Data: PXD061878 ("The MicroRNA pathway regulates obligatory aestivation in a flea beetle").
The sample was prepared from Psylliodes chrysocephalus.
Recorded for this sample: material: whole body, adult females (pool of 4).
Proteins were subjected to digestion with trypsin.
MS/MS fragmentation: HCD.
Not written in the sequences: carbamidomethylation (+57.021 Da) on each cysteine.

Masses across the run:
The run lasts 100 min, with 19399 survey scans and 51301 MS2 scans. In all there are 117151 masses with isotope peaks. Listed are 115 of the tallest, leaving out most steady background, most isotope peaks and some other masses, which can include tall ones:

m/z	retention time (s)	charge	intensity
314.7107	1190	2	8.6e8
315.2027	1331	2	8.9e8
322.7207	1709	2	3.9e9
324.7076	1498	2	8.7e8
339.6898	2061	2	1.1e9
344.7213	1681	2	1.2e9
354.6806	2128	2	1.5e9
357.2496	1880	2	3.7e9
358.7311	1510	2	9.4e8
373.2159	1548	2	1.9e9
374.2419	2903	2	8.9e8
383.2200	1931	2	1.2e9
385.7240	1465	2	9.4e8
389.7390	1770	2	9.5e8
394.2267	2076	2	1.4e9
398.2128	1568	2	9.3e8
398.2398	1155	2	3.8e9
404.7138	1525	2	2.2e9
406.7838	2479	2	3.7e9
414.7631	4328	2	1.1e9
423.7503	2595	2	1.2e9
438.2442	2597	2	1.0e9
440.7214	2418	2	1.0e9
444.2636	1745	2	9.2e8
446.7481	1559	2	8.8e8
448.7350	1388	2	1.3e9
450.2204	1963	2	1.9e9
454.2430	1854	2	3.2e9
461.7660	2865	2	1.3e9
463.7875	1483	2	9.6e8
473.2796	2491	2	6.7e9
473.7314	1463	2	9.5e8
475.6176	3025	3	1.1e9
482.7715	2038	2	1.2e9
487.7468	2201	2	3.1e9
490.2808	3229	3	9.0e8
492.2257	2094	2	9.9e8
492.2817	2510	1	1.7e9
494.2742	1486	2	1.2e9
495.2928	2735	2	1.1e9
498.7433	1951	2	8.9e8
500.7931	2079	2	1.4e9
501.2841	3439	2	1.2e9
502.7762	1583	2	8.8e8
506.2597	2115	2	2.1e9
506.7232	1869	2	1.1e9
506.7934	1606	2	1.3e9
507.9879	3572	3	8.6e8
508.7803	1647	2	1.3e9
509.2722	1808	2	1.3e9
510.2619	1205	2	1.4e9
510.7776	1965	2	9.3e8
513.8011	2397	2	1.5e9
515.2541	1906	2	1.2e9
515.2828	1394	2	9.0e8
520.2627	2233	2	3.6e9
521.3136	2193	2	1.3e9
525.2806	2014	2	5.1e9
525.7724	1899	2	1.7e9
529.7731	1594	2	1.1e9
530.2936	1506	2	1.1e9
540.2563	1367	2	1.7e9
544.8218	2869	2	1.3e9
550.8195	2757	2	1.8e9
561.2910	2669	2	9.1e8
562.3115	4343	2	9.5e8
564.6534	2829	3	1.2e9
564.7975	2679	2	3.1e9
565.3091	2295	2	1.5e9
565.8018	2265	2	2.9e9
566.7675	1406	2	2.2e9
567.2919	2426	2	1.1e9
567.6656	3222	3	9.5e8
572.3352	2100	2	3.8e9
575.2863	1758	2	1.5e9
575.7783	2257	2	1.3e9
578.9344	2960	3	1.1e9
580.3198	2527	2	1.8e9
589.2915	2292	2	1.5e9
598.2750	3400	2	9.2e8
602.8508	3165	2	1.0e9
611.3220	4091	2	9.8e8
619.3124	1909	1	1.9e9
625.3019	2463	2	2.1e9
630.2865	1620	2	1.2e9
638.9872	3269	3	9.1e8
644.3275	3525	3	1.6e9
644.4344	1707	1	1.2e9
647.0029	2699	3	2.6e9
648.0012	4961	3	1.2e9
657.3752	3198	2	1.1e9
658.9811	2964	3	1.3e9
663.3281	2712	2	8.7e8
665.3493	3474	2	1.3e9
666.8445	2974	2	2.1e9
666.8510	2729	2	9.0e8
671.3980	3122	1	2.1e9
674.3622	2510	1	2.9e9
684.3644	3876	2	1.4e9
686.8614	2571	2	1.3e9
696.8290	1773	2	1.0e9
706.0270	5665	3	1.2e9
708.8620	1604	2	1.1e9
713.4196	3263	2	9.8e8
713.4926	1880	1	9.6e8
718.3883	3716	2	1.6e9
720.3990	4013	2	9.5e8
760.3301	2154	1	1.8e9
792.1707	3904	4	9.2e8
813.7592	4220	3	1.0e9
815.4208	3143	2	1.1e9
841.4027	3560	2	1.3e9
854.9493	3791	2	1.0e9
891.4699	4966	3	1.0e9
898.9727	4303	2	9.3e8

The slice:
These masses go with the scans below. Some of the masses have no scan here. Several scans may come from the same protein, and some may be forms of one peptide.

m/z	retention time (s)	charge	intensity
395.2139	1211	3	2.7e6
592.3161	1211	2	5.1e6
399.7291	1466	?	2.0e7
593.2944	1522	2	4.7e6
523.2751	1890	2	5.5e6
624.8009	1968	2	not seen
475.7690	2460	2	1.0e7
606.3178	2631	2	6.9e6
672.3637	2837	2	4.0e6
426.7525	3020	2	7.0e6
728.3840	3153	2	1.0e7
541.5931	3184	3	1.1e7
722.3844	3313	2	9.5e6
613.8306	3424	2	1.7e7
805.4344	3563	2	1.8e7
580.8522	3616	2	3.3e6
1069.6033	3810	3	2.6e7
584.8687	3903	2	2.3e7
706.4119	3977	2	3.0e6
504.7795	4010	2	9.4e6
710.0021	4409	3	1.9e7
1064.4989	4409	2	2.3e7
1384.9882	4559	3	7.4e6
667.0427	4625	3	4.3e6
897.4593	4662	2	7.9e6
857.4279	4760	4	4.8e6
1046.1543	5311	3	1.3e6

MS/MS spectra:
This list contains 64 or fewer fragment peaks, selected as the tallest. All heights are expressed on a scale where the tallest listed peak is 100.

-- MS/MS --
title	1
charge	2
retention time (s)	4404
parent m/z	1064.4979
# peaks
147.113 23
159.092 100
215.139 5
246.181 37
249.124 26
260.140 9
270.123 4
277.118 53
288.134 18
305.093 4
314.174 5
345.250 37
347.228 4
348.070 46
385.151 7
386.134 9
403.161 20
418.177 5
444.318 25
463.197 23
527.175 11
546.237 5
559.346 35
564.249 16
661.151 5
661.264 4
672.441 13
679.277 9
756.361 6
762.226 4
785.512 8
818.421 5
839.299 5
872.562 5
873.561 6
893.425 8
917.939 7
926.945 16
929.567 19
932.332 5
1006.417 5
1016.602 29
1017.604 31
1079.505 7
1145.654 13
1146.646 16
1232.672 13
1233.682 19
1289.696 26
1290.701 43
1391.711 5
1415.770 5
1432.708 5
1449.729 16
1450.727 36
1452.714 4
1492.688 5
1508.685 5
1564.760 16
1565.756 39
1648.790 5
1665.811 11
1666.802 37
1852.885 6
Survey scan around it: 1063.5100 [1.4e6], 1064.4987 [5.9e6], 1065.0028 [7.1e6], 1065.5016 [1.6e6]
Putative peptide: FEWTDCGSESGSLIDVVVK - 0.99
From: MD-2-related lipid-recognition domain-containing protein (PSYICH_LOCUS7343, A0A9P0CQ94)
Annotated peaks:
y1+	147.113
imm W	159.092
y2+	246.181
a2+	249.124
internal WT-CO	260.140
internal WT-H2O	270.123
b2+	277.118
internal WT	288.134
internal CGS	305.093
internal DVV	314.174
y3+	345.250
internal WTD-H2O	385.151
internal WTD	403.161
y4+	444.318
b3+	463.197
b4-H2O+	546.237
y5+	559.346
b4+	564.249
b5-H2O+	661.264
b5+	679.277
y7+	785.512
b6+	839.299
y17-NH3++	917.939
y9+	929.567
y10+	1016.602
y10+ 13C	1017.604
y11+	1145.654
y12+	1232.672
y12+ 13C	1233.682
y13+	1289.696
y14-NH3+	1432.708
y14+	1449.729
y15+	1564.760
y16-NH3+	1648.790
y16+	1665.811

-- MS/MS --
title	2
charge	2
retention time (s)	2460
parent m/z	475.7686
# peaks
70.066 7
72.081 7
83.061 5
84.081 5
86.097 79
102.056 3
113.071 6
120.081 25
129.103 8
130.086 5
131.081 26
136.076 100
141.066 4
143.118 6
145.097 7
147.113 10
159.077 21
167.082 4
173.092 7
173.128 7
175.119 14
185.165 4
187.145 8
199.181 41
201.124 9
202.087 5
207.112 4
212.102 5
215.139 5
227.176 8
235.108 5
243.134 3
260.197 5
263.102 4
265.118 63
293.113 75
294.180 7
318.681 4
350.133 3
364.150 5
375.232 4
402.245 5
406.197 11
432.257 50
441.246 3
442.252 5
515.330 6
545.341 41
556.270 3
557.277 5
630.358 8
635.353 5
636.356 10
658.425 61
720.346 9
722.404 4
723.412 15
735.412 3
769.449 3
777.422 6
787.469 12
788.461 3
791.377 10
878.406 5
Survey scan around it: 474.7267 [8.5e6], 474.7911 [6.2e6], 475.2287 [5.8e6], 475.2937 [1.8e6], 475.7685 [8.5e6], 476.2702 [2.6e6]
Putative peptide: YELLGSLR - 0.99
From: Vitellogenin domain-containing protein (PSYICH_LOCUS4632, A0A9P0G871)
Annotated peaks:
imm L/I	86.097
imm E	102.056
imm Y	136.076
internal SL-CO	173.128
y1+	175.119
internal LL-CO	199.181
internal SL	201.124
internal EL-CO	215.139
internal LL	227.176
internal EL	243.134
a2+	265.118
b2+	293.113
y3+	375.232
b3+	406.197
y4+	432.257
y5+	545.341
y6+	658.425
y7+	787.469

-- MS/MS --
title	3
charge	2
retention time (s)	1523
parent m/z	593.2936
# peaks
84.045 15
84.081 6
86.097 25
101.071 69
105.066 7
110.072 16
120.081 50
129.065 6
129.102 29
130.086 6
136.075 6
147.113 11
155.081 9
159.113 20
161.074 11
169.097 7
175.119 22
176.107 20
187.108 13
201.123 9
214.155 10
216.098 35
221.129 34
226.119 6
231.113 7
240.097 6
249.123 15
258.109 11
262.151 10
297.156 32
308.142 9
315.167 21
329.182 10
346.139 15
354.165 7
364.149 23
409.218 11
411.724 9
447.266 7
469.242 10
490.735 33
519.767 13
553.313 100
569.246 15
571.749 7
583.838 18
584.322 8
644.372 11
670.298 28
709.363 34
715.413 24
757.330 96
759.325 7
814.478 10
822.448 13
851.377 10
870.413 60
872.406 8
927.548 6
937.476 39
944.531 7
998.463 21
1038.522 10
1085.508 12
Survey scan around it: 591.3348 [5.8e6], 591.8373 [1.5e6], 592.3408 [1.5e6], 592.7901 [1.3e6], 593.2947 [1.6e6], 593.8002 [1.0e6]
Putative peptide: VSQLSTCFSR selected as M+1 - 0.99
From: Vitellogenin domain-containing protein (PSYICH_LOCUS4632, A0A9P0G871)
Annotated peaks:
imm Q-NH3	84.045
imm L/I	86.097
imm Q	101.071
imm F	120.081
a2+	159.113
b2-H2O+	169.097
y1+	175.119
b2+	187.108
y2+	262.151
b3-H2O+	297.156
b3+	315.167
internal SQL	329.182
y3+	409.218
y8-H2O++	490.735
y4+	569.246
y5+	670.298
y6+	757.330
y7+	870.413
y8+	998.463
y9+	1085.508

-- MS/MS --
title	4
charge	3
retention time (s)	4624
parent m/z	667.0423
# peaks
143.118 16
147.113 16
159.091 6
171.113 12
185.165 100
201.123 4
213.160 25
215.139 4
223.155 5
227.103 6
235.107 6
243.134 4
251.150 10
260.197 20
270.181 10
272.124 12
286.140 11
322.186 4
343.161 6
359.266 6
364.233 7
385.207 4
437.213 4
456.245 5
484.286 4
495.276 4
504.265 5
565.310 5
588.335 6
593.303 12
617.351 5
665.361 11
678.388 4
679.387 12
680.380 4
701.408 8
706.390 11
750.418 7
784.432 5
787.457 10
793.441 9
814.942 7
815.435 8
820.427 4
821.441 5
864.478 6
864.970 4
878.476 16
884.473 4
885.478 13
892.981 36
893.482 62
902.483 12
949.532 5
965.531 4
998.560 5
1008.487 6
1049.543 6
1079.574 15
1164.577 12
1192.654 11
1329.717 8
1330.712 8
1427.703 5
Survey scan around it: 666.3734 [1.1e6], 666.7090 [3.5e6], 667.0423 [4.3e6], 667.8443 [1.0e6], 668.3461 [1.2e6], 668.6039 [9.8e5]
Putative peptide: VIGVDLAHINTYLNDVLK selected as M+2 - 0.99
From: E3 UFM1-protein ligase 1 homolog (PSYICH_LOCUS14566, A0A9P0GMH9)
Annotated peaks:
internal IG-CO	143.118
y1+	147.113
internal IG	171.113
a2+	185.165
b2+	213.160
internal HI-CO	223.155
internal HI	251.150
y2+	260.197
b3+	270.181
internal GVD	272.124
internal LAH	322.186
internal LND	343.161
y3+	359.266
internal IGVD	385.207
internal DLAH	437.213
y5+	588.335
y11++	665.361
y14++	814.942
y7+	864.478
y16-NH3++	884.473
y16++	892.981
y16++ 13C	893.482
y17++	949.532
y8+	965.531
y9+	1079.574
y10+	1192.654
y11+	1329.717
y11+ 13C	1330.712

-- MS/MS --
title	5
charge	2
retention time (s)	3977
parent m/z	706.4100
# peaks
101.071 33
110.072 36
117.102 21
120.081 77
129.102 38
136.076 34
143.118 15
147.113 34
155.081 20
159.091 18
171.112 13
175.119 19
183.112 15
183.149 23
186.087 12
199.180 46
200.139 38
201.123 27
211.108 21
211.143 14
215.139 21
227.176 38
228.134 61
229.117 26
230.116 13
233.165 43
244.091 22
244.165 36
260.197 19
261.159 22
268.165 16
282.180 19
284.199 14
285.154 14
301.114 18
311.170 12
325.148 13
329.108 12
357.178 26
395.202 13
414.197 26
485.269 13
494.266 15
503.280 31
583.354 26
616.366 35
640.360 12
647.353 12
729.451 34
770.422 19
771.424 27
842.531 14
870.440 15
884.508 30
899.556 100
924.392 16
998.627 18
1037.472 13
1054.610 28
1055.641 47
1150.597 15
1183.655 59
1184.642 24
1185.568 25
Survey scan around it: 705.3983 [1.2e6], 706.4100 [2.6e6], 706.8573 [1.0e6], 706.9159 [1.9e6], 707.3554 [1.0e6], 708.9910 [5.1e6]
Putative peptide: LDQGVGLIINELK - 0.99
From: N-sulfoglucosamine sulfohydrolase (PSYICH_LOCUS7952, A0A9P0CWP3)
Annotated peaks:
imm Q	101.071
y1-H2O+	129.102
y1+	147.113
a2+	201.123
b2-H2O+	211.108
b2+	229.117
y2+	260.197
internal GLI	284.199
internal QGV	285.154
internal DQG	301.114
b3+	357.178
b4+	414.197
y4-H2O+	485.269
y4+	503.280
y11-H2O++	583.354
y5+	616.366
y6+	729.451
y7+	842.531
y8+	899.556
y9+	998.627
y10+	1055.641

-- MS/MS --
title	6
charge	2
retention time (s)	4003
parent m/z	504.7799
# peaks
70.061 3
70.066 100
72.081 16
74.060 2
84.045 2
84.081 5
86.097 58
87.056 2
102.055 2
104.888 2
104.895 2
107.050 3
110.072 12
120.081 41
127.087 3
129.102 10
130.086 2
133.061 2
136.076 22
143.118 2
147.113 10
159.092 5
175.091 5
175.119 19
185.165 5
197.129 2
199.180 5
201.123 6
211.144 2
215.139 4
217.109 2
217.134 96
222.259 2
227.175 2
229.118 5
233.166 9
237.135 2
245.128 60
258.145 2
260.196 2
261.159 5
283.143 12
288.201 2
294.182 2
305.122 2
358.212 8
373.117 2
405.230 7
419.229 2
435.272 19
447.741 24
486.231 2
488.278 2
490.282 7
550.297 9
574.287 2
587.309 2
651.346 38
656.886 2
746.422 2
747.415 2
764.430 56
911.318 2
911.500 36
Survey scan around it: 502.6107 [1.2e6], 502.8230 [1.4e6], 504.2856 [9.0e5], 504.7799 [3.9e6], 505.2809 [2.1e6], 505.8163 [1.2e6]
Putative peptide: PFLTDFLR - 0.99
From: Vitellogenin domain-containing protein (PSYICH_LOCUS4632, A0A9P0G871)
Annotated peaks:
imm P	70.066
imm T	74.060
imm L/I	86.097
imm F	120.081
y1+	175.119
internal LT-H2O	197.129
internal LT	215.139
a2+	217.134
internal FL-CO	233.166
b2+	245.128
internal FL	261.159
y2+	288.201
b3+	358.212
y3+	435.272
y7-NH3++	447.741
y4+	550.297
b5+	574.287
y5+	651.346
y6-H2O+	746.422
y6+	764.430
y7+	911.500

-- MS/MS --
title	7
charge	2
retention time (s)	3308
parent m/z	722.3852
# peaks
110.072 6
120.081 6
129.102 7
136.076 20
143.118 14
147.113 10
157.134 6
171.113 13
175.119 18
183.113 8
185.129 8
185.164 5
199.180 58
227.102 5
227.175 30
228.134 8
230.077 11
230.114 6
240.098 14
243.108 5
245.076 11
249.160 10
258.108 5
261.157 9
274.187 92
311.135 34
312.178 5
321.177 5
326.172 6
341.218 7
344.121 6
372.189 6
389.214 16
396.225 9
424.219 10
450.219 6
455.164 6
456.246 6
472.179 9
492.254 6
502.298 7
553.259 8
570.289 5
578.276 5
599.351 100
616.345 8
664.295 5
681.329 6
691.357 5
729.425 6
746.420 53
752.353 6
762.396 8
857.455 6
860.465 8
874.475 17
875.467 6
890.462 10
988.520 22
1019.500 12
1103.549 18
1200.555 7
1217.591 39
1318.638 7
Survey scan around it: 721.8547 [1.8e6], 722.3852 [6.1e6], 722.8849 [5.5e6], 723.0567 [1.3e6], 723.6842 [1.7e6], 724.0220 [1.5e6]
Putative peptide: LLNDNQFPLDVR - 0.99
From: PPPDE domain-containing protein (PSYICH_LOCUS9879, A0A9P0GHG8)
Annotated peaks:
imm F	120.081
y1+	175.119
a2+	199.180
b2+	227.175
internal LN	228.134
internal ND	230.077
internal NQ	243.108
y2+	274.187
internal PLD	326.172
b3+	341.218
internal NDN	344.121
y3-NH3+	372.189
y3+	389.214
b4+	456.246
internal NDNQ	472.179
y4+	502.298
b5-NH3+	553.259
b5+	570.289
y5+	599.351
y6+	746.420
y7-NH3+	857.455
y7+	874.475
y8+	988.520
y9+	1103.549
y10-NH3+	1200.555
y10+	1217.591

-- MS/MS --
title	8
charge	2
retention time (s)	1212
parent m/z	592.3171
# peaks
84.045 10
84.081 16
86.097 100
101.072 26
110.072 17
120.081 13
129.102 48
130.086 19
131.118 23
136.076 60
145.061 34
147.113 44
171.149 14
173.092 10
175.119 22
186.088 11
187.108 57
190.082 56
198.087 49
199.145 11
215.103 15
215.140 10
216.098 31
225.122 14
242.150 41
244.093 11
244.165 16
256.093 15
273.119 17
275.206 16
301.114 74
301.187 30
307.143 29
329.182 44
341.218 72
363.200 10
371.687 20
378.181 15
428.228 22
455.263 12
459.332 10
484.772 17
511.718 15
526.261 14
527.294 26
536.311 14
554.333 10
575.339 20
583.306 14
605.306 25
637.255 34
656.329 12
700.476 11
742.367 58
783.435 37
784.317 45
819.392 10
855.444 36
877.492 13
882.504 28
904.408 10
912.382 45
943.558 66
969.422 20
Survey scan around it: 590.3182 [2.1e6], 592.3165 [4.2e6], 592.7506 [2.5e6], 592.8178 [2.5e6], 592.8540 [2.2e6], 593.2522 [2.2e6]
Putative peptide: GSAIIHNLACK - 0.99
From: PPPDE domain-containing protein (PSYICH_LOCUS9879, A0A9P0GHG8)
Annotated peaks:
imm K-NH3	84.081
imm L/I	86.097
imm H	110.072
y1-H2O+	129.102
y1-NH3+	130.086
b2+	145.061
y1+	147.113
b3-H2O+	198.087
b3+	216.098
a4+	301.187
y2+	307.143
b4+	329.182
y6++	371.687
y3+	378.181
y7++	428.228
y8++	484.772
parent-H2O++	583.306
y5+	605.306
y6+	742.367
y7+	855.444
b9+	877.492

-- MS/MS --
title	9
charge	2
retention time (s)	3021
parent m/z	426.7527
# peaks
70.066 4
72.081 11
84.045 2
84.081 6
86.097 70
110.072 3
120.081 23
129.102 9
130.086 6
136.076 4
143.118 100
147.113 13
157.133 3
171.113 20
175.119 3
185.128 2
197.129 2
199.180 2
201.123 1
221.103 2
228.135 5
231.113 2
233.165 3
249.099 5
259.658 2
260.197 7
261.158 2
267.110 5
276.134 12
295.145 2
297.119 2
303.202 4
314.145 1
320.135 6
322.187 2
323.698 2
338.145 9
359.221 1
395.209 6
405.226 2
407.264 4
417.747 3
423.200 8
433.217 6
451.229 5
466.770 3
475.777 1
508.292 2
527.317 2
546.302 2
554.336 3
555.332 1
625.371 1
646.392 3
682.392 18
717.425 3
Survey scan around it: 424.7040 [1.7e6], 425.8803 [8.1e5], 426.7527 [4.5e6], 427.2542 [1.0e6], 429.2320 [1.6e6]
Putative peptide: GLGAFFIK - 0.99
From: Phospholipid/glycerol acyltransferase domain-containing protein (PSYICH_LOCUS1388, A0A9P0CIE2)
Annotated peaks:
imm K-NH3	84.081
imm L/I	86.097
imm F	120.081
y1-H2O+	129.102
y1-NH3+	130.086
a2+	143.118
y1+	147.113
b2+	171.113
b3+	228.135
internal FI-CO	233.165
y2+	260.197
internal FI	261.158
internal GAF	276.134
internal FF	295.145
y3+	407.264
parent-H2O++	417.747
internal GAFF	423.200
y4+	554.336
y5+	625.371
y6+	682.392

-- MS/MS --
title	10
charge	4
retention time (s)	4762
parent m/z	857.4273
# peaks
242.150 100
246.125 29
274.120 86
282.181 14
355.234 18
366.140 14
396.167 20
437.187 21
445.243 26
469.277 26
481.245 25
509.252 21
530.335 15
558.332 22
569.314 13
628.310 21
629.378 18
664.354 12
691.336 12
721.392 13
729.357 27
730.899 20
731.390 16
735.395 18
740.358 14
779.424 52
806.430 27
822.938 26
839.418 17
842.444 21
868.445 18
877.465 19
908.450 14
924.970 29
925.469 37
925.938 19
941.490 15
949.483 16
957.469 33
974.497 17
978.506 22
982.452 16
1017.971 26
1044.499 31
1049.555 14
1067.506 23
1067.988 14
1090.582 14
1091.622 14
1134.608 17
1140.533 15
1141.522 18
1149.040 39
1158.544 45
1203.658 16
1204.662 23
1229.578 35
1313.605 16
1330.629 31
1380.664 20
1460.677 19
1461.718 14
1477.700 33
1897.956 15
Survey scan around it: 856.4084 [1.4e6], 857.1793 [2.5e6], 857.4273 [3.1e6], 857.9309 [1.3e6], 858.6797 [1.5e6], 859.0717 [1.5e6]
Putative peptide: LQINPIEAMVHSSLSNNVFTANSDLTFNGYK selected as M+2 - 0.90
From: Vitellogenin domain-containing protein (PSYICH_LOCUS4632, A0A9P0G871)
Annotated peaks:
b2+	242.150
b3+	355.234
b4+	469.277
y4+	481.245
y5+	628.310
y6+	729.357
y7+	842.444
b17++	924.970
b17++ 13C	925.469
y8+	957.469
b18++	974.497
y9+	1044.499
y10-H2O+	1140.533
y10-NH3+	1141.522
y10+	1158.544
y11+	1229.578
y12-NH3+	1313.605
y12+	1330.629
y13-NH3+	1460.677
y13+	1477.700

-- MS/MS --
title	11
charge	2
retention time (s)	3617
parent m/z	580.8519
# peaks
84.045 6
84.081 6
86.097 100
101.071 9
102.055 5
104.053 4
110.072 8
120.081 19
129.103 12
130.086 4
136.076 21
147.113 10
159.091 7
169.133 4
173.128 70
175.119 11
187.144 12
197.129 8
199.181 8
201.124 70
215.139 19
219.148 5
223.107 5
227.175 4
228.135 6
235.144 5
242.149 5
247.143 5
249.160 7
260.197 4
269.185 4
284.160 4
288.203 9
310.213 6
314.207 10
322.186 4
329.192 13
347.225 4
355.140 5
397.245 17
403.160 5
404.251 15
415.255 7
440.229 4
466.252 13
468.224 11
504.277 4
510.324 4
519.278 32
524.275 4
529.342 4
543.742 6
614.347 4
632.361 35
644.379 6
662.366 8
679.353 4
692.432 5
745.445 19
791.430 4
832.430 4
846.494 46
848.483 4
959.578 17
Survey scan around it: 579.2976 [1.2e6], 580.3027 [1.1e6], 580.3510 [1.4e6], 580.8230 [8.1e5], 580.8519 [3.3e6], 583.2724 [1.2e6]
Putative peptide: SISKILKEN(+0.98)K - 0.85
From: N-sulfoglucosamine sulfohydrolase (PSYICH_LOCUS7952, A0A9P0CWP3)
Annotated peaks:
imm E-H2O	84.045
imm K-NH3	84.081
imm L/I	86.097
imm E	102.055
y1-H2O+	129.103
y1-NH3+	130.086
y1+	147.113
a2+	173.128
internal IL-CO	199.181
b2+	201.124
internal IL	227.175
y4+	519.278
y5-H2O+	614.347
y5+	632.361
y6+	745.445

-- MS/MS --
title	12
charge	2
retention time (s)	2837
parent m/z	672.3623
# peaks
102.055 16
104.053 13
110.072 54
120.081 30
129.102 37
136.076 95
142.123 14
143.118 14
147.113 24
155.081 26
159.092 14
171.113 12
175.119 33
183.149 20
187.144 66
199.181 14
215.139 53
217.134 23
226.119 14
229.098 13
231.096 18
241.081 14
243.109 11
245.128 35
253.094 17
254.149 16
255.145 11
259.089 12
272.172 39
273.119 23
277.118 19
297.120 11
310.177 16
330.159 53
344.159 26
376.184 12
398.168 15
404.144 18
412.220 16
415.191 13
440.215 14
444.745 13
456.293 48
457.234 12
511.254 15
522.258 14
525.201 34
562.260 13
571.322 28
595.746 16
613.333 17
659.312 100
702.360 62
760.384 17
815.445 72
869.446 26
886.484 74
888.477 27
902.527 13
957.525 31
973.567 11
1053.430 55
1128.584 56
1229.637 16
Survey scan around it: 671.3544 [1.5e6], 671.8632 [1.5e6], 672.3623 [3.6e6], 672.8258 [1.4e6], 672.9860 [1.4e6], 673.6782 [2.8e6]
Putative peptide: ITGNAALMDALPR selected as M+1 - 0.99
From: Vitellogenin domain-containing protein (PSYICH_LOCUS4632, A0A9P0G871)
Annotated peaks:
imm M	104.053
y1+	175.119
a2+	187.144
b2+	215.139
internal GNA	243.109
b3-H2O+	254.149
y2-NH3+	255.145
y2+	272.172
internal TGN	273.119
internal TGNA	344.159
b5-NH3+	440.215
y4+	456.293
b6-NH3+	511.254
y5+	571.322
y6+	702.360
y7+	815.445
y8+	886.484
y9+	957.525
y11+	1128.584
y12+	1229.637

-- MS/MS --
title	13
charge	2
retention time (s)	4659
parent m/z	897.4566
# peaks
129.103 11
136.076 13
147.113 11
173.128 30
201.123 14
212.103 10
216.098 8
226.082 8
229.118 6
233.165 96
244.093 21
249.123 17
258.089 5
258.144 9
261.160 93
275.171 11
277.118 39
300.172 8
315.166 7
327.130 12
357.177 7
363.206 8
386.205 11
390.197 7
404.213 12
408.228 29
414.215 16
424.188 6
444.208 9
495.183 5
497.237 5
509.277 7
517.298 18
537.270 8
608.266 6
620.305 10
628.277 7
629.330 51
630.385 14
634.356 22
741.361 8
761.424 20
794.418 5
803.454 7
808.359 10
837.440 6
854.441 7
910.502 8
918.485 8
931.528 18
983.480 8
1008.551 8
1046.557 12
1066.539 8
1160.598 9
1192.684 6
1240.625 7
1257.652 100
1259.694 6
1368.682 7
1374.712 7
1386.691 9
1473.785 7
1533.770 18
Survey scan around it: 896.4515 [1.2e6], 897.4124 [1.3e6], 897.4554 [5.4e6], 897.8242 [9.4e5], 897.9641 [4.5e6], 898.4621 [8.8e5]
Putative peptide: FIFEPNDGLMLLEQK - 0.90
From: Vitellogenin domain-containing protein (PSYICH_LOCUS4632, A0A9P0G871)
Annotated peaks:
y1-H2O+	129.103
y1+	147.113
internal PN	212.103
a2+	233.165
internal FE-CO	249.123
y2-NH3+	258.144
b2+	261.160
y2+	275.171
internal FE	277.118
internal PND	327.130
y3-H2O+	386.205
y3+	404.213
b3+	408.228
internal PNDGL	497.237
a4+	509.277
y4+	517.298
b4+	537.270
internal PNDGLM	628.277
y11++	629.330
y5+	630.385
y6+	761.424
y8+	931.528
y9+	1046.557
y10+	1160.598
y11-NH3+	1240.625
y11+	1257.652
y12-H2O+	1368.682
y12+	1386.691
y13+	1533.770

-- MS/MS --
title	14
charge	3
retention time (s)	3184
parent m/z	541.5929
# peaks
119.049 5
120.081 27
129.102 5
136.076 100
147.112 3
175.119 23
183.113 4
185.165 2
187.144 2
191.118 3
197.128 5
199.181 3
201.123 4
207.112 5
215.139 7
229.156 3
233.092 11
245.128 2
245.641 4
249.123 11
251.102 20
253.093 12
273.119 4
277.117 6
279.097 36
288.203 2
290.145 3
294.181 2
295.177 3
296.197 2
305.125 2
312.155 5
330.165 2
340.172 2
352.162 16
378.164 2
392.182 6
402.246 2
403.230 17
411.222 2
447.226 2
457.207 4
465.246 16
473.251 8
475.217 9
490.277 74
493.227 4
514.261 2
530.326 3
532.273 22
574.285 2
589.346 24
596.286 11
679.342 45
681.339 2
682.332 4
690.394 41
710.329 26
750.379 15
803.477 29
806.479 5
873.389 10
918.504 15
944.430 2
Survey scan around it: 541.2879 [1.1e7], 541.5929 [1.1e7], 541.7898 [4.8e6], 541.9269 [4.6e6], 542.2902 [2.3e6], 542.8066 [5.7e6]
Putative peptide: DHVLMNYAFEIDR - 0.99
From: PPPDE domain-containing protein (PSYICH_LOCUS9879, A0A9P0GHG8)
Annotated peaks:
imm F	120.081
imm Y	136.076
y1+	175.119
internal FE-CO	249.123
b2+	253.093
y2-NH3+	273.119
internal FE	277.117
y2+	290.145
y5++	340.172
b3+	352.162
y3+	403.230
b4+	465.246
y4-H2O+	514.261
y4+	532.273
b5+	596.286
y5+	679.342
a6+	682.332
b6+	710.329
y6+	750.379
b7+	873.389
b8+	944.430

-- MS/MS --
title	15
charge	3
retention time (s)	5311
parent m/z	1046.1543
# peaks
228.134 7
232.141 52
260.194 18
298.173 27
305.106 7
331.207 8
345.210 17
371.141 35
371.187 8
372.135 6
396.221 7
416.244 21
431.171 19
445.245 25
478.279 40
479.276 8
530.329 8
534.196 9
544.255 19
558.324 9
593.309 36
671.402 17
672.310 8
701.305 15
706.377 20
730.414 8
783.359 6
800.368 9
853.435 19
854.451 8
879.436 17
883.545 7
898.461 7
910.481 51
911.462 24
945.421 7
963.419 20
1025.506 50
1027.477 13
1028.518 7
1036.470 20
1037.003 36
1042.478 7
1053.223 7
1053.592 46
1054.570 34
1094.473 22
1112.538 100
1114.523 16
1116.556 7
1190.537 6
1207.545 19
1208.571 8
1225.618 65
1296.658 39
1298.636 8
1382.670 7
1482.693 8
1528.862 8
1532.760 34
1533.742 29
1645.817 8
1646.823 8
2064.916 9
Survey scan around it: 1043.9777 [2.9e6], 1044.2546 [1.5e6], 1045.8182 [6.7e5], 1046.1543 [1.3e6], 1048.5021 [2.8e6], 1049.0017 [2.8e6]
Putative peptide: ATEELQQYMIGDEGSWALSDGFLDFVGR selected as M+2 - 0.99
From: PPPDE domain-containing protein (PSYICH_LOCUS9879, A0A9P0GHG8)
Annotated peaks:
y2+	232.141
y3+	331.207
b4+	431.171
y4+	478.279
b5+	544.255
y5+	593.309
b6+	672.310
y6+	706.377
b7-NH3+	783.359
b7+	800.368
y8+	910.481
b8-H2O+	945.421
y9+	1025.506
b9+	1094.473
y10+	1112.538
b10-NH3+	1190.537
b10+	1207.545
y11-NH3+	1208.571
y11+	1225.618
y12+	1296.658

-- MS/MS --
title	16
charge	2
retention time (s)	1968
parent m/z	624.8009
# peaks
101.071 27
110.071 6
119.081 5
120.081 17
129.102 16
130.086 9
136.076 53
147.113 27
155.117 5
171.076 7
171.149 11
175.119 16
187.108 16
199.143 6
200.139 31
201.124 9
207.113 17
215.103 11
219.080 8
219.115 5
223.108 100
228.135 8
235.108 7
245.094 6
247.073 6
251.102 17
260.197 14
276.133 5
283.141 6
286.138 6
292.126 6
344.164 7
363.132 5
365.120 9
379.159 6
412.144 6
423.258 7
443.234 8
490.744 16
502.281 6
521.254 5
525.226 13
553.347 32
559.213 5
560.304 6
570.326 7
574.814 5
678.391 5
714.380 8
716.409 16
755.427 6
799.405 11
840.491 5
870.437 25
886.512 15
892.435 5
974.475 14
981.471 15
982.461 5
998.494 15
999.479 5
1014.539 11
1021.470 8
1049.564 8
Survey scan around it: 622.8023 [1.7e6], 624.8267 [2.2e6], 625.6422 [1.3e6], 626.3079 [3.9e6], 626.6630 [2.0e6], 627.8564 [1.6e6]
Putative peptide: SYQANDFYIK - 0.99
From: Vitellogenin domain-containing protein (PSYICH_LOCUS4632, A0A9P0G871)
Annotated peaks:
imm Q	101.071
imm F	120.081
y1-H2O+	129.102
y1-NH3+	130.086
imm Y	136.076
y1+	147.113
a2+	223.108
b2+	251.102
y2+	260.197
b3+	379.159
y3+	423.258
y8-H2O++	490.744
y4+	570.326
y6+	799.405
y7+	870.437
y8-NH3+	981.471
y8+	998.494

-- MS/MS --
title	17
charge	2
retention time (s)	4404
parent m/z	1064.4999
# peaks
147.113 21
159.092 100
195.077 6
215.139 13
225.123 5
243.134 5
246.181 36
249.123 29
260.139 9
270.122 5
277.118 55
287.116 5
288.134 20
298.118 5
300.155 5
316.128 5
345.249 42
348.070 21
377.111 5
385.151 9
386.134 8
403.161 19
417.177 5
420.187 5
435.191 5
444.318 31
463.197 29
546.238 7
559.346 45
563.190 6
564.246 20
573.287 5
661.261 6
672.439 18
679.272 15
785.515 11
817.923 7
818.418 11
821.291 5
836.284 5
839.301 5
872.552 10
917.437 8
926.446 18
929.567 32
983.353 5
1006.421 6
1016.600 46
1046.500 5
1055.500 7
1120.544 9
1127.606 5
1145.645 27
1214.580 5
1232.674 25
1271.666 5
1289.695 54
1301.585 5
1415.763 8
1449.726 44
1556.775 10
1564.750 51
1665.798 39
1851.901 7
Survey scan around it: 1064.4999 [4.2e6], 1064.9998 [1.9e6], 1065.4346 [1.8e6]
The same precursor as scan 1 and at about the same time. The peaks in common include that scan's y9+, y10+, y11+, y12+, y13+, y14+, y15+ and y16+.
Putative peptide: FEWTDCGSESGSLIDVVVK - 0.99
From: MD-2-related lipid-recognition domain-containing protein (PSYICH_LOCUS7343, A0A9P0CQ94)
Annotated peaks:
y1+	147.113
imm W	159.092
y2+	246.181
a2+	249.123
internal WT-CO	260.139
internal WT-H2O	270.122
b2+	277.118
internal WT	288.134
internal EW-H2O	298.118
internal EW	316.128
y3+	345.249
internal TDC	377.111
internal WTD-H2O	385.151
internal WTD	403.161
internal EWT	417.177
y4+	444.318
b3+	463.197
b4-H2O+	546.238
y5+	559.346
internal WTDC	563.190
b4+	564.246
b5-H2O+	661.261
b5+	679.272
y7+	785.515
b6-H2O+	821.291
b6+	839.301
y8+	872.552
y17-H2O++	917.437
y17++	926.446
y9+	929.567
b8+	983.353
y10+	1016.600
parent-H2O++	1055.500
y11+	1145.645
y12+	1232.674
y13+	1289.695
y14+	1449.726
y15+	1564.750
y16+	1665.798
y17+	1851.901

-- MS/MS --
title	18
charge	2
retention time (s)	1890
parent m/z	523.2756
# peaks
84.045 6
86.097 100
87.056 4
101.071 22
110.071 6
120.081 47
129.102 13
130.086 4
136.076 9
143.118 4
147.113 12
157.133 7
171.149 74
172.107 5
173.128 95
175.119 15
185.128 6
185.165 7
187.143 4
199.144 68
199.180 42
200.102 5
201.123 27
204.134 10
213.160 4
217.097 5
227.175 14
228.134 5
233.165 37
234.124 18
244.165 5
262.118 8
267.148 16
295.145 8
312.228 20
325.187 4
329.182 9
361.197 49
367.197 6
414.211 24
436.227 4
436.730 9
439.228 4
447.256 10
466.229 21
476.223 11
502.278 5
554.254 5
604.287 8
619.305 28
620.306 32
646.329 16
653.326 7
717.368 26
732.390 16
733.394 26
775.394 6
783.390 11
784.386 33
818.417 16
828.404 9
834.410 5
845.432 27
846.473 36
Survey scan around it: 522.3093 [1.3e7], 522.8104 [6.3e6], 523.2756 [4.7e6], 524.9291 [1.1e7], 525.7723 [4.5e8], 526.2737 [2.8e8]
Putative peptide: TVQAGLDWR - 0.99
From: Vitellogenin domain-containing protein (PSYICH_LOCUS4632, A0A9P0G871)
Annotated peaks:
imm Q-NH3	84.045
imm L/I	86.097
imm Q	101.071
a2+	173.128
y1+	175.119
b2+	201.123
b3+	329.182
y2+	361.197
y7-H2O++	414.211
b5-H2O+	439.228
y3+	476.223
y5+	646.329
y6+	717.368
y7-NH3+	828.404
y7+	845.432
Another precursor seems to contribute: VVLIGDSGVGK, charge 2, m/z 522.31; its peaks: y1+ 147.113, b2+ 199.144, y2+ 204.134, b3+ 312.228, y5+ 447.256, y7+ 619.305, y8+ 732.390

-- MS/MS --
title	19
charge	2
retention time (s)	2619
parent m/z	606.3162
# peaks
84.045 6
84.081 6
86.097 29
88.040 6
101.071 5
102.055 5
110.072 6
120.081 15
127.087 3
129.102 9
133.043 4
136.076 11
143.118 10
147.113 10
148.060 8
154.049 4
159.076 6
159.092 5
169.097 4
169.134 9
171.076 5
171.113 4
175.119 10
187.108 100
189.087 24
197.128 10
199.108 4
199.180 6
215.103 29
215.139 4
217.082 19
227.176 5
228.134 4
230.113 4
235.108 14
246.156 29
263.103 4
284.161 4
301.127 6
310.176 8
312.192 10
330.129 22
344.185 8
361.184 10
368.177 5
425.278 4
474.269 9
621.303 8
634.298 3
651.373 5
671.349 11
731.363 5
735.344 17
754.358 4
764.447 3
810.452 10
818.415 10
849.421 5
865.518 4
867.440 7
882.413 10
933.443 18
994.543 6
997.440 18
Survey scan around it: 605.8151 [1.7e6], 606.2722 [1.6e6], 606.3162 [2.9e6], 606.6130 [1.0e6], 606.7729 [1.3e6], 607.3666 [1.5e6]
Putative peptide: SEETLDLIYK selected as M+1 - 0.85
From: Vitellogenin domain-containing protein (PSYICH_LOCUS4632, A0A9P0G871)
Annotated peaks:
imm E-H2O	84.045
imm K-NH3	84.081
imm L/I	86.097
imm D	88.040
imm E	102.055
y1-H2O+	129.102
imm Y	136.076
y1+	147.113
a2+	189.087
b2+	217.082
y2+	310.176
y5+	651.373
y6+	764.447
y8+	994.543

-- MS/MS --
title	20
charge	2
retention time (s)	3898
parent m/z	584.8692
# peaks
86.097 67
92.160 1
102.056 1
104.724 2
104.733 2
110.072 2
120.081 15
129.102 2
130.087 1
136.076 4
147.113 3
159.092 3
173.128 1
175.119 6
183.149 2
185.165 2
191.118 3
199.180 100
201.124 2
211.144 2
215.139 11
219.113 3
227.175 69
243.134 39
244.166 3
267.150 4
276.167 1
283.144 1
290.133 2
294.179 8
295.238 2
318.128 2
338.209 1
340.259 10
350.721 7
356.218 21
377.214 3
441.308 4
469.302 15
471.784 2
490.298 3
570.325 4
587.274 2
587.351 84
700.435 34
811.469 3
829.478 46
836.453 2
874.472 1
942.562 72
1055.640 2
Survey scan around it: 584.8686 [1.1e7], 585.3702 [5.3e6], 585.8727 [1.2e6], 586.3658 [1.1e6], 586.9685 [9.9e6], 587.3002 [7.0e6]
Putative peptide: LIIELPLTTR - 0.99
From: Vitellogenin domain-containing protein (PSYICH_LOCUS4632, A0A9P0G871)
Annotated peaks:
imm L/I	86.097
imm E	102.056
y1+	175.119
internal LP-CO	183.149
a2+	199.180
internal LP	211.144
internal LT	215.139
b2+	227.175
internal IE	243.134
y2+	276.167
y5++	294.179
internal IIE-H2O	338.209
b3+	340.259
y6++	350.721
internal IIE	356.218
y3+	377.214
a4+	441.308
b4+	469.302
y8++	471.784
y4+	490.298
y5-NH3+	570.325
y5+	587.351
y6+	700.435
y7-H2O+	811.469
y7+	829.478
y8+	942.562
y9+	1055.640

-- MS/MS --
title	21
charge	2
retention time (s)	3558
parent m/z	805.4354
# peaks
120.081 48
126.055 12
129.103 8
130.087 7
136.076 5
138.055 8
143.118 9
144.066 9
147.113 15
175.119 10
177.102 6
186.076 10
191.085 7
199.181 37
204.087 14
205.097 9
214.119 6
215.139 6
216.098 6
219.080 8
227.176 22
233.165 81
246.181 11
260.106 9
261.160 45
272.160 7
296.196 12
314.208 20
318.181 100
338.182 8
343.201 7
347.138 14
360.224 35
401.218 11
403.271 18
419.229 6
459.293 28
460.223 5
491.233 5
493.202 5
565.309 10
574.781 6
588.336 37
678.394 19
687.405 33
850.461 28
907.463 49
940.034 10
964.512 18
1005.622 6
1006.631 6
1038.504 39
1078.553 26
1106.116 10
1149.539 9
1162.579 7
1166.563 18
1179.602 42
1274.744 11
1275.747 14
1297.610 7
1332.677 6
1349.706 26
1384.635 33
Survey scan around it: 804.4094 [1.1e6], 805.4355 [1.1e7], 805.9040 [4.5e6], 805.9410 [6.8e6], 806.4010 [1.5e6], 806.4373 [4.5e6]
Putative peptide: LFGLTNNYVEVNVK - 0.99
From: Vitellogenin domain-containing protein (PSYICH_LOCUS4632, A0A9P0G871)
Annotated peaks:
imm F	120.081
y1-H2O+	129.103
y1-NH3+	130.087
imm Y	136.076
y1+	147.113
internal FG-CO	177.102
internal FG	205.097
internal VN	214.119
internal LT	215.139
internal TN	216.098
a2+	233.165
y2+	246.181
b2+	261.160
internal GLT	272.160
b3+	318.181
y3-NH3+	343.201
y3+	360.224
internal FGLT	419.229
y4+	459.293
internal TNNY	493.202
y5+	588.336
y6+	687.405
y7+	850.461
y8+	964.512
y9+	1078.553
y10-NH3+	1162.579
y10+	1179.602
y12-NH3+	1332.677
y12+	1349.706
Another precursor seems to contribute: IISMQMGGDLGAVYR, charge 2, m/z 805.91; its peaks: y1+ 175.119, b2+ 227.176, b3+ 314.208, y2+ 338.182, y5+ 565.309, y6+ 678.394, y9+ 907.463, y10+ 1038.504, y11+ 1166.563, y12+ 1297.610, y13+ 1384.635

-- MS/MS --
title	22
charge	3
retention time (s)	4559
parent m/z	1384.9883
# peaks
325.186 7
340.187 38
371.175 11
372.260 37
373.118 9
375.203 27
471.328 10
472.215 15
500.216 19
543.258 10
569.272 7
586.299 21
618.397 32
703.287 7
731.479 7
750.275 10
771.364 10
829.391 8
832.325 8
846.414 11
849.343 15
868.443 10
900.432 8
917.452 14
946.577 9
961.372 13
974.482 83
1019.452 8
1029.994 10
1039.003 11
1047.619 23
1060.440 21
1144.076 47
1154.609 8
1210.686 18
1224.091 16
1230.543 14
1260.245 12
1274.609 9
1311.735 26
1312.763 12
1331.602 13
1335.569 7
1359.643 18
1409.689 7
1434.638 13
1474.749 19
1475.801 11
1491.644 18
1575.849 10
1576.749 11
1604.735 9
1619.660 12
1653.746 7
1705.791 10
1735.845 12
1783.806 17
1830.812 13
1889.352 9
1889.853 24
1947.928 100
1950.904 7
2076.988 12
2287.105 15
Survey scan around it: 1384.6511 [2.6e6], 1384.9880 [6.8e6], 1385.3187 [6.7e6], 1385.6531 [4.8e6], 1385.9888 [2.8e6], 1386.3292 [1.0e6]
Putative peptide: FNLPNPYACEEVGLTCPLEPDCTYTYTNTIFVKPK selected as M+1 - 0.98
From: MD-2-related lipid-recognition domain-containing protein (PSYICH_LOCUS7343, A0A9P0CQ94)
Annotated peaks:
internal NLP	325.186
internal PLE	340.187
internal CPL	371.175
y3+	372.260
internal PDC	373.118
b3+	375.203
y4+	471.328
internal CPLE	500.216
internal PNPYA	543.258
b5-NH3+	569.272
b5+	586.299
y5+	618.397
internal PNPYAC	703.287
y6+	731.479
internal PYACEE	750.275
b7-NH3+	829.391
b7+	846.414
y14++	868.443
b8-NH3+	900.432
b8+	917.452
y8+	946.577
y16++	974.482
y17-H2O++	1029.994
y17++	1039.003
y9+	1047.619
b9-NH3+	1060.440
y19++	1144.076
y10+	1210.686
y20++	1224.091
y21++	1274.609
y11+	1311.735
b11+	1335.569
y23++	1359.643
b12+	1434.638
b13+	1491.644
y13+	1575.849
a14+	1576.749
b14+	1604.735
y28++	1653.746
b15+	1705.791
y14+	1735.845
y30++	1783.806
y32++	1889.352
y32++ 13C	1889.853
y16+	1947.928
y17+	2076.988
y19+	2287.105

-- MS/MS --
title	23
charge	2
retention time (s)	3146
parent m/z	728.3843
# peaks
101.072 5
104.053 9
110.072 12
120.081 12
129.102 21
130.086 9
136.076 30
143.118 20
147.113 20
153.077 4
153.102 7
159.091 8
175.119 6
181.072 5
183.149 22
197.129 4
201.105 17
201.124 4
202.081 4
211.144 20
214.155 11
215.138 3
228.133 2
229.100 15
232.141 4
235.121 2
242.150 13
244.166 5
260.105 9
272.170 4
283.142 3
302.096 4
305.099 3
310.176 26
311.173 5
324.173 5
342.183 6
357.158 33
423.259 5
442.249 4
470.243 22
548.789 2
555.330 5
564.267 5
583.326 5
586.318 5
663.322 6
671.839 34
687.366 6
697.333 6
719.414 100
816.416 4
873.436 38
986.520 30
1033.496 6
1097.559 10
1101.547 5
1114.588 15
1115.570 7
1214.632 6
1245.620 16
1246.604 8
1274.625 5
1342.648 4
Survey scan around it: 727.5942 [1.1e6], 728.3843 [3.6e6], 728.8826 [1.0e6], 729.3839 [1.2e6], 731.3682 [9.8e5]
Putative peptide: LPMQIGETYLYK - 0.99
From: Vitellogenin domain-containing protein (PSYICH_LOCUS4632, A0A9P0G871)
Annotated peaks:
imm Q	101.072
imm M	104.053
y1-H2O+	129.102
y1-NH3+	130.086
imm Y	136.076
y1+	147.113
a2+	183.149
internal PM-CO	201.105
b2+	211.144
internal QI-CO	214.155
internal PM	229.100
internal QI	242.150
internal MQ	260.105
y2+	310.176
b3-H2O+	324.173
b3+	342.183
internal PMQ	357.158
y3+	423.259
a4+	442.249
b4+	470.243
y9-H2O++	548.789
a5+	555.330
b5+	583.326
y4+	586.318
y11-NH3++	663.322
y11++	671.839
y5+	687.366
y6+	816.416
y7+	873.436
y8+	986.520
b9+	1033.496
y9-NH3+	1097.559
y9+	1114.588
y10+	1245.620

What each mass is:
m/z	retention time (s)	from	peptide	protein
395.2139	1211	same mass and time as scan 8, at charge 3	GSAIIHNLACK	PPPDE domain-containing protein (A0A9P0GHG8)
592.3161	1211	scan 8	GSAIIHNLACK	PPPDE domain-containing protein (A0A9P0GHG8)
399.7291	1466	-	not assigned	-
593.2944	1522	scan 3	VSQLSTCFSR selected as M+1	Vitellogenin domain-containing protein (A0A9P0G871)
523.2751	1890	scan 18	TVQAGLDWR	Vitellogenin domain-containing protein (A0A9P0G871)
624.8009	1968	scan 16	SYQANDFYIK	Vitellogenin domain-containing protein (A0A9P0G871)
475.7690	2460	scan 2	YELLGSLR	Vitellogenin domain-containing protein (A0A9P0G871)
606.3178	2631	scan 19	SEETLDLIYK selected as M+1	Vitellogenin domain-containing protein (A0A9P0G871)
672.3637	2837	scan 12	ITGNAALMDALPR selected as M+1	Vitellogenin domain-containing protein (A0A9P0G871)
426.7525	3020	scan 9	GLGAFFIK	Phospholipid/glycerol acyltransferase domain-containing protein (A0A9P0CIE2)
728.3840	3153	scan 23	LPMQIGETYLYK	Vitellogenin domain-containing protein (A0A9P0G871)
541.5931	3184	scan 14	DHVLMNYAFEIDR	PPPDE domain-containing protein (A0A9P0GHG8)
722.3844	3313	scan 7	LLNDNQFPLDVR	PPPDE domain-containing protein (A0A9P0GHG8)
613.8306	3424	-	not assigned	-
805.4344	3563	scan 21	LFGLTNNYVEVNVK	Vitellogenin domain-containing protein (A0A9P0G871)
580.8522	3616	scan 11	SISKILKEN(+0.98)K	N-sulfoglucosamine sulfohydrolase (A0A9P0CWP3)
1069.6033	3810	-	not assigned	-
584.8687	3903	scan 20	LIIELPLTTR	Vitellogenin domain-containing protein (A0A9P0G871)
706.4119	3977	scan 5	LDQGVGLIINELK	N-sulfoglucosamine sulfohydrolase (A0A9P0CWP3)
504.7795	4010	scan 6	PFLTDFLR	Vitellogenin domain-containing protein (A0A9P0G871)
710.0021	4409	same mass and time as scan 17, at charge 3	FEWTDCGSESGSLIDVVVK	MD-2-related lipid-recognition domain-containing protein (A0A9P0CQ94)
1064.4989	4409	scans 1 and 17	FEWTDCGSESGSLIDVVVK	MD-2-related lipid-recognition domain-containing protein (A0A9P0CQ94)
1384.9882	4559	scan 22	FNLPNPYACEEVGLTCPLEPDCTYTYTNTIFVKPK selected as M+1	MD-2-related lipid-recognition domain-containing protein (A0A9P0CQ94)
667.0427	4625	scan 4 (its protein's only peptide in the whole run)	VIGVDLAHINTYLNDVLK selected as M+2	E3 UFM1-protein ligase 1 homolog (A0A9P0GMH9) (rests on one peptide)
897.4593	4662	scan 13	FIFEPNDGLMLLEQK	Vitellogenin domain-containing protein (A0A9P0G871)
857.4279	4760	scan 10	LQINPIEAMVHSSLSNNVFTANSDLTFNGYK selected as M+2	Vitellogenin domain-containing protein (A0A9P0G871)
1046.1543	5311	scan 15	ATEELQQYMIGDEGSWALSDGFLDFVGR selected as M+2	PPPDE domain-containing protein (A0A9P0GHG8)

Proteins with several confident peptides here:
- Scans 1, 17 and 22: 2 peptides of MD-2-related lipid-recognition domain-containing protein (PSYICH_LOCUS7343, A0A9P0CQ94). These scans cover residues 26-44 and 89-123 of its 159 residues.
- Scans 2, 3, 6, 10, 12, 13, 16, 18, 19, 20, 21 and 23: 12 peptides of Vitellogenin domain-containing protein (PSYICH_LOCUS4632, A0A9P0G871). These scans cover residues 2141-2154, 2212-2242, 2274-2286, 2315-2322, 2568-2577, 2694-2703, 2910-2918, 3207-3214, 3236-3245, 3536-3550, 3689-3700 and 3809-3818 of its 4177 residues.
- Scans 5 and 11: 2 peptides of N-sulfoglucosamine sulfohydrolase (PSYICH_LOCUS7952, A0A9P0CWP3). These scans cover residues 107-116 and 245-257 of its 511 residues.
- Scans 7, 8, 14 and 15: 4 peptides of PPPDE domain-containing protein (PSYICH_LOCUS9879, A0A9P0GHG8). These scans cover residues 298-337, 363-375 and 439-449 of its 531 residues.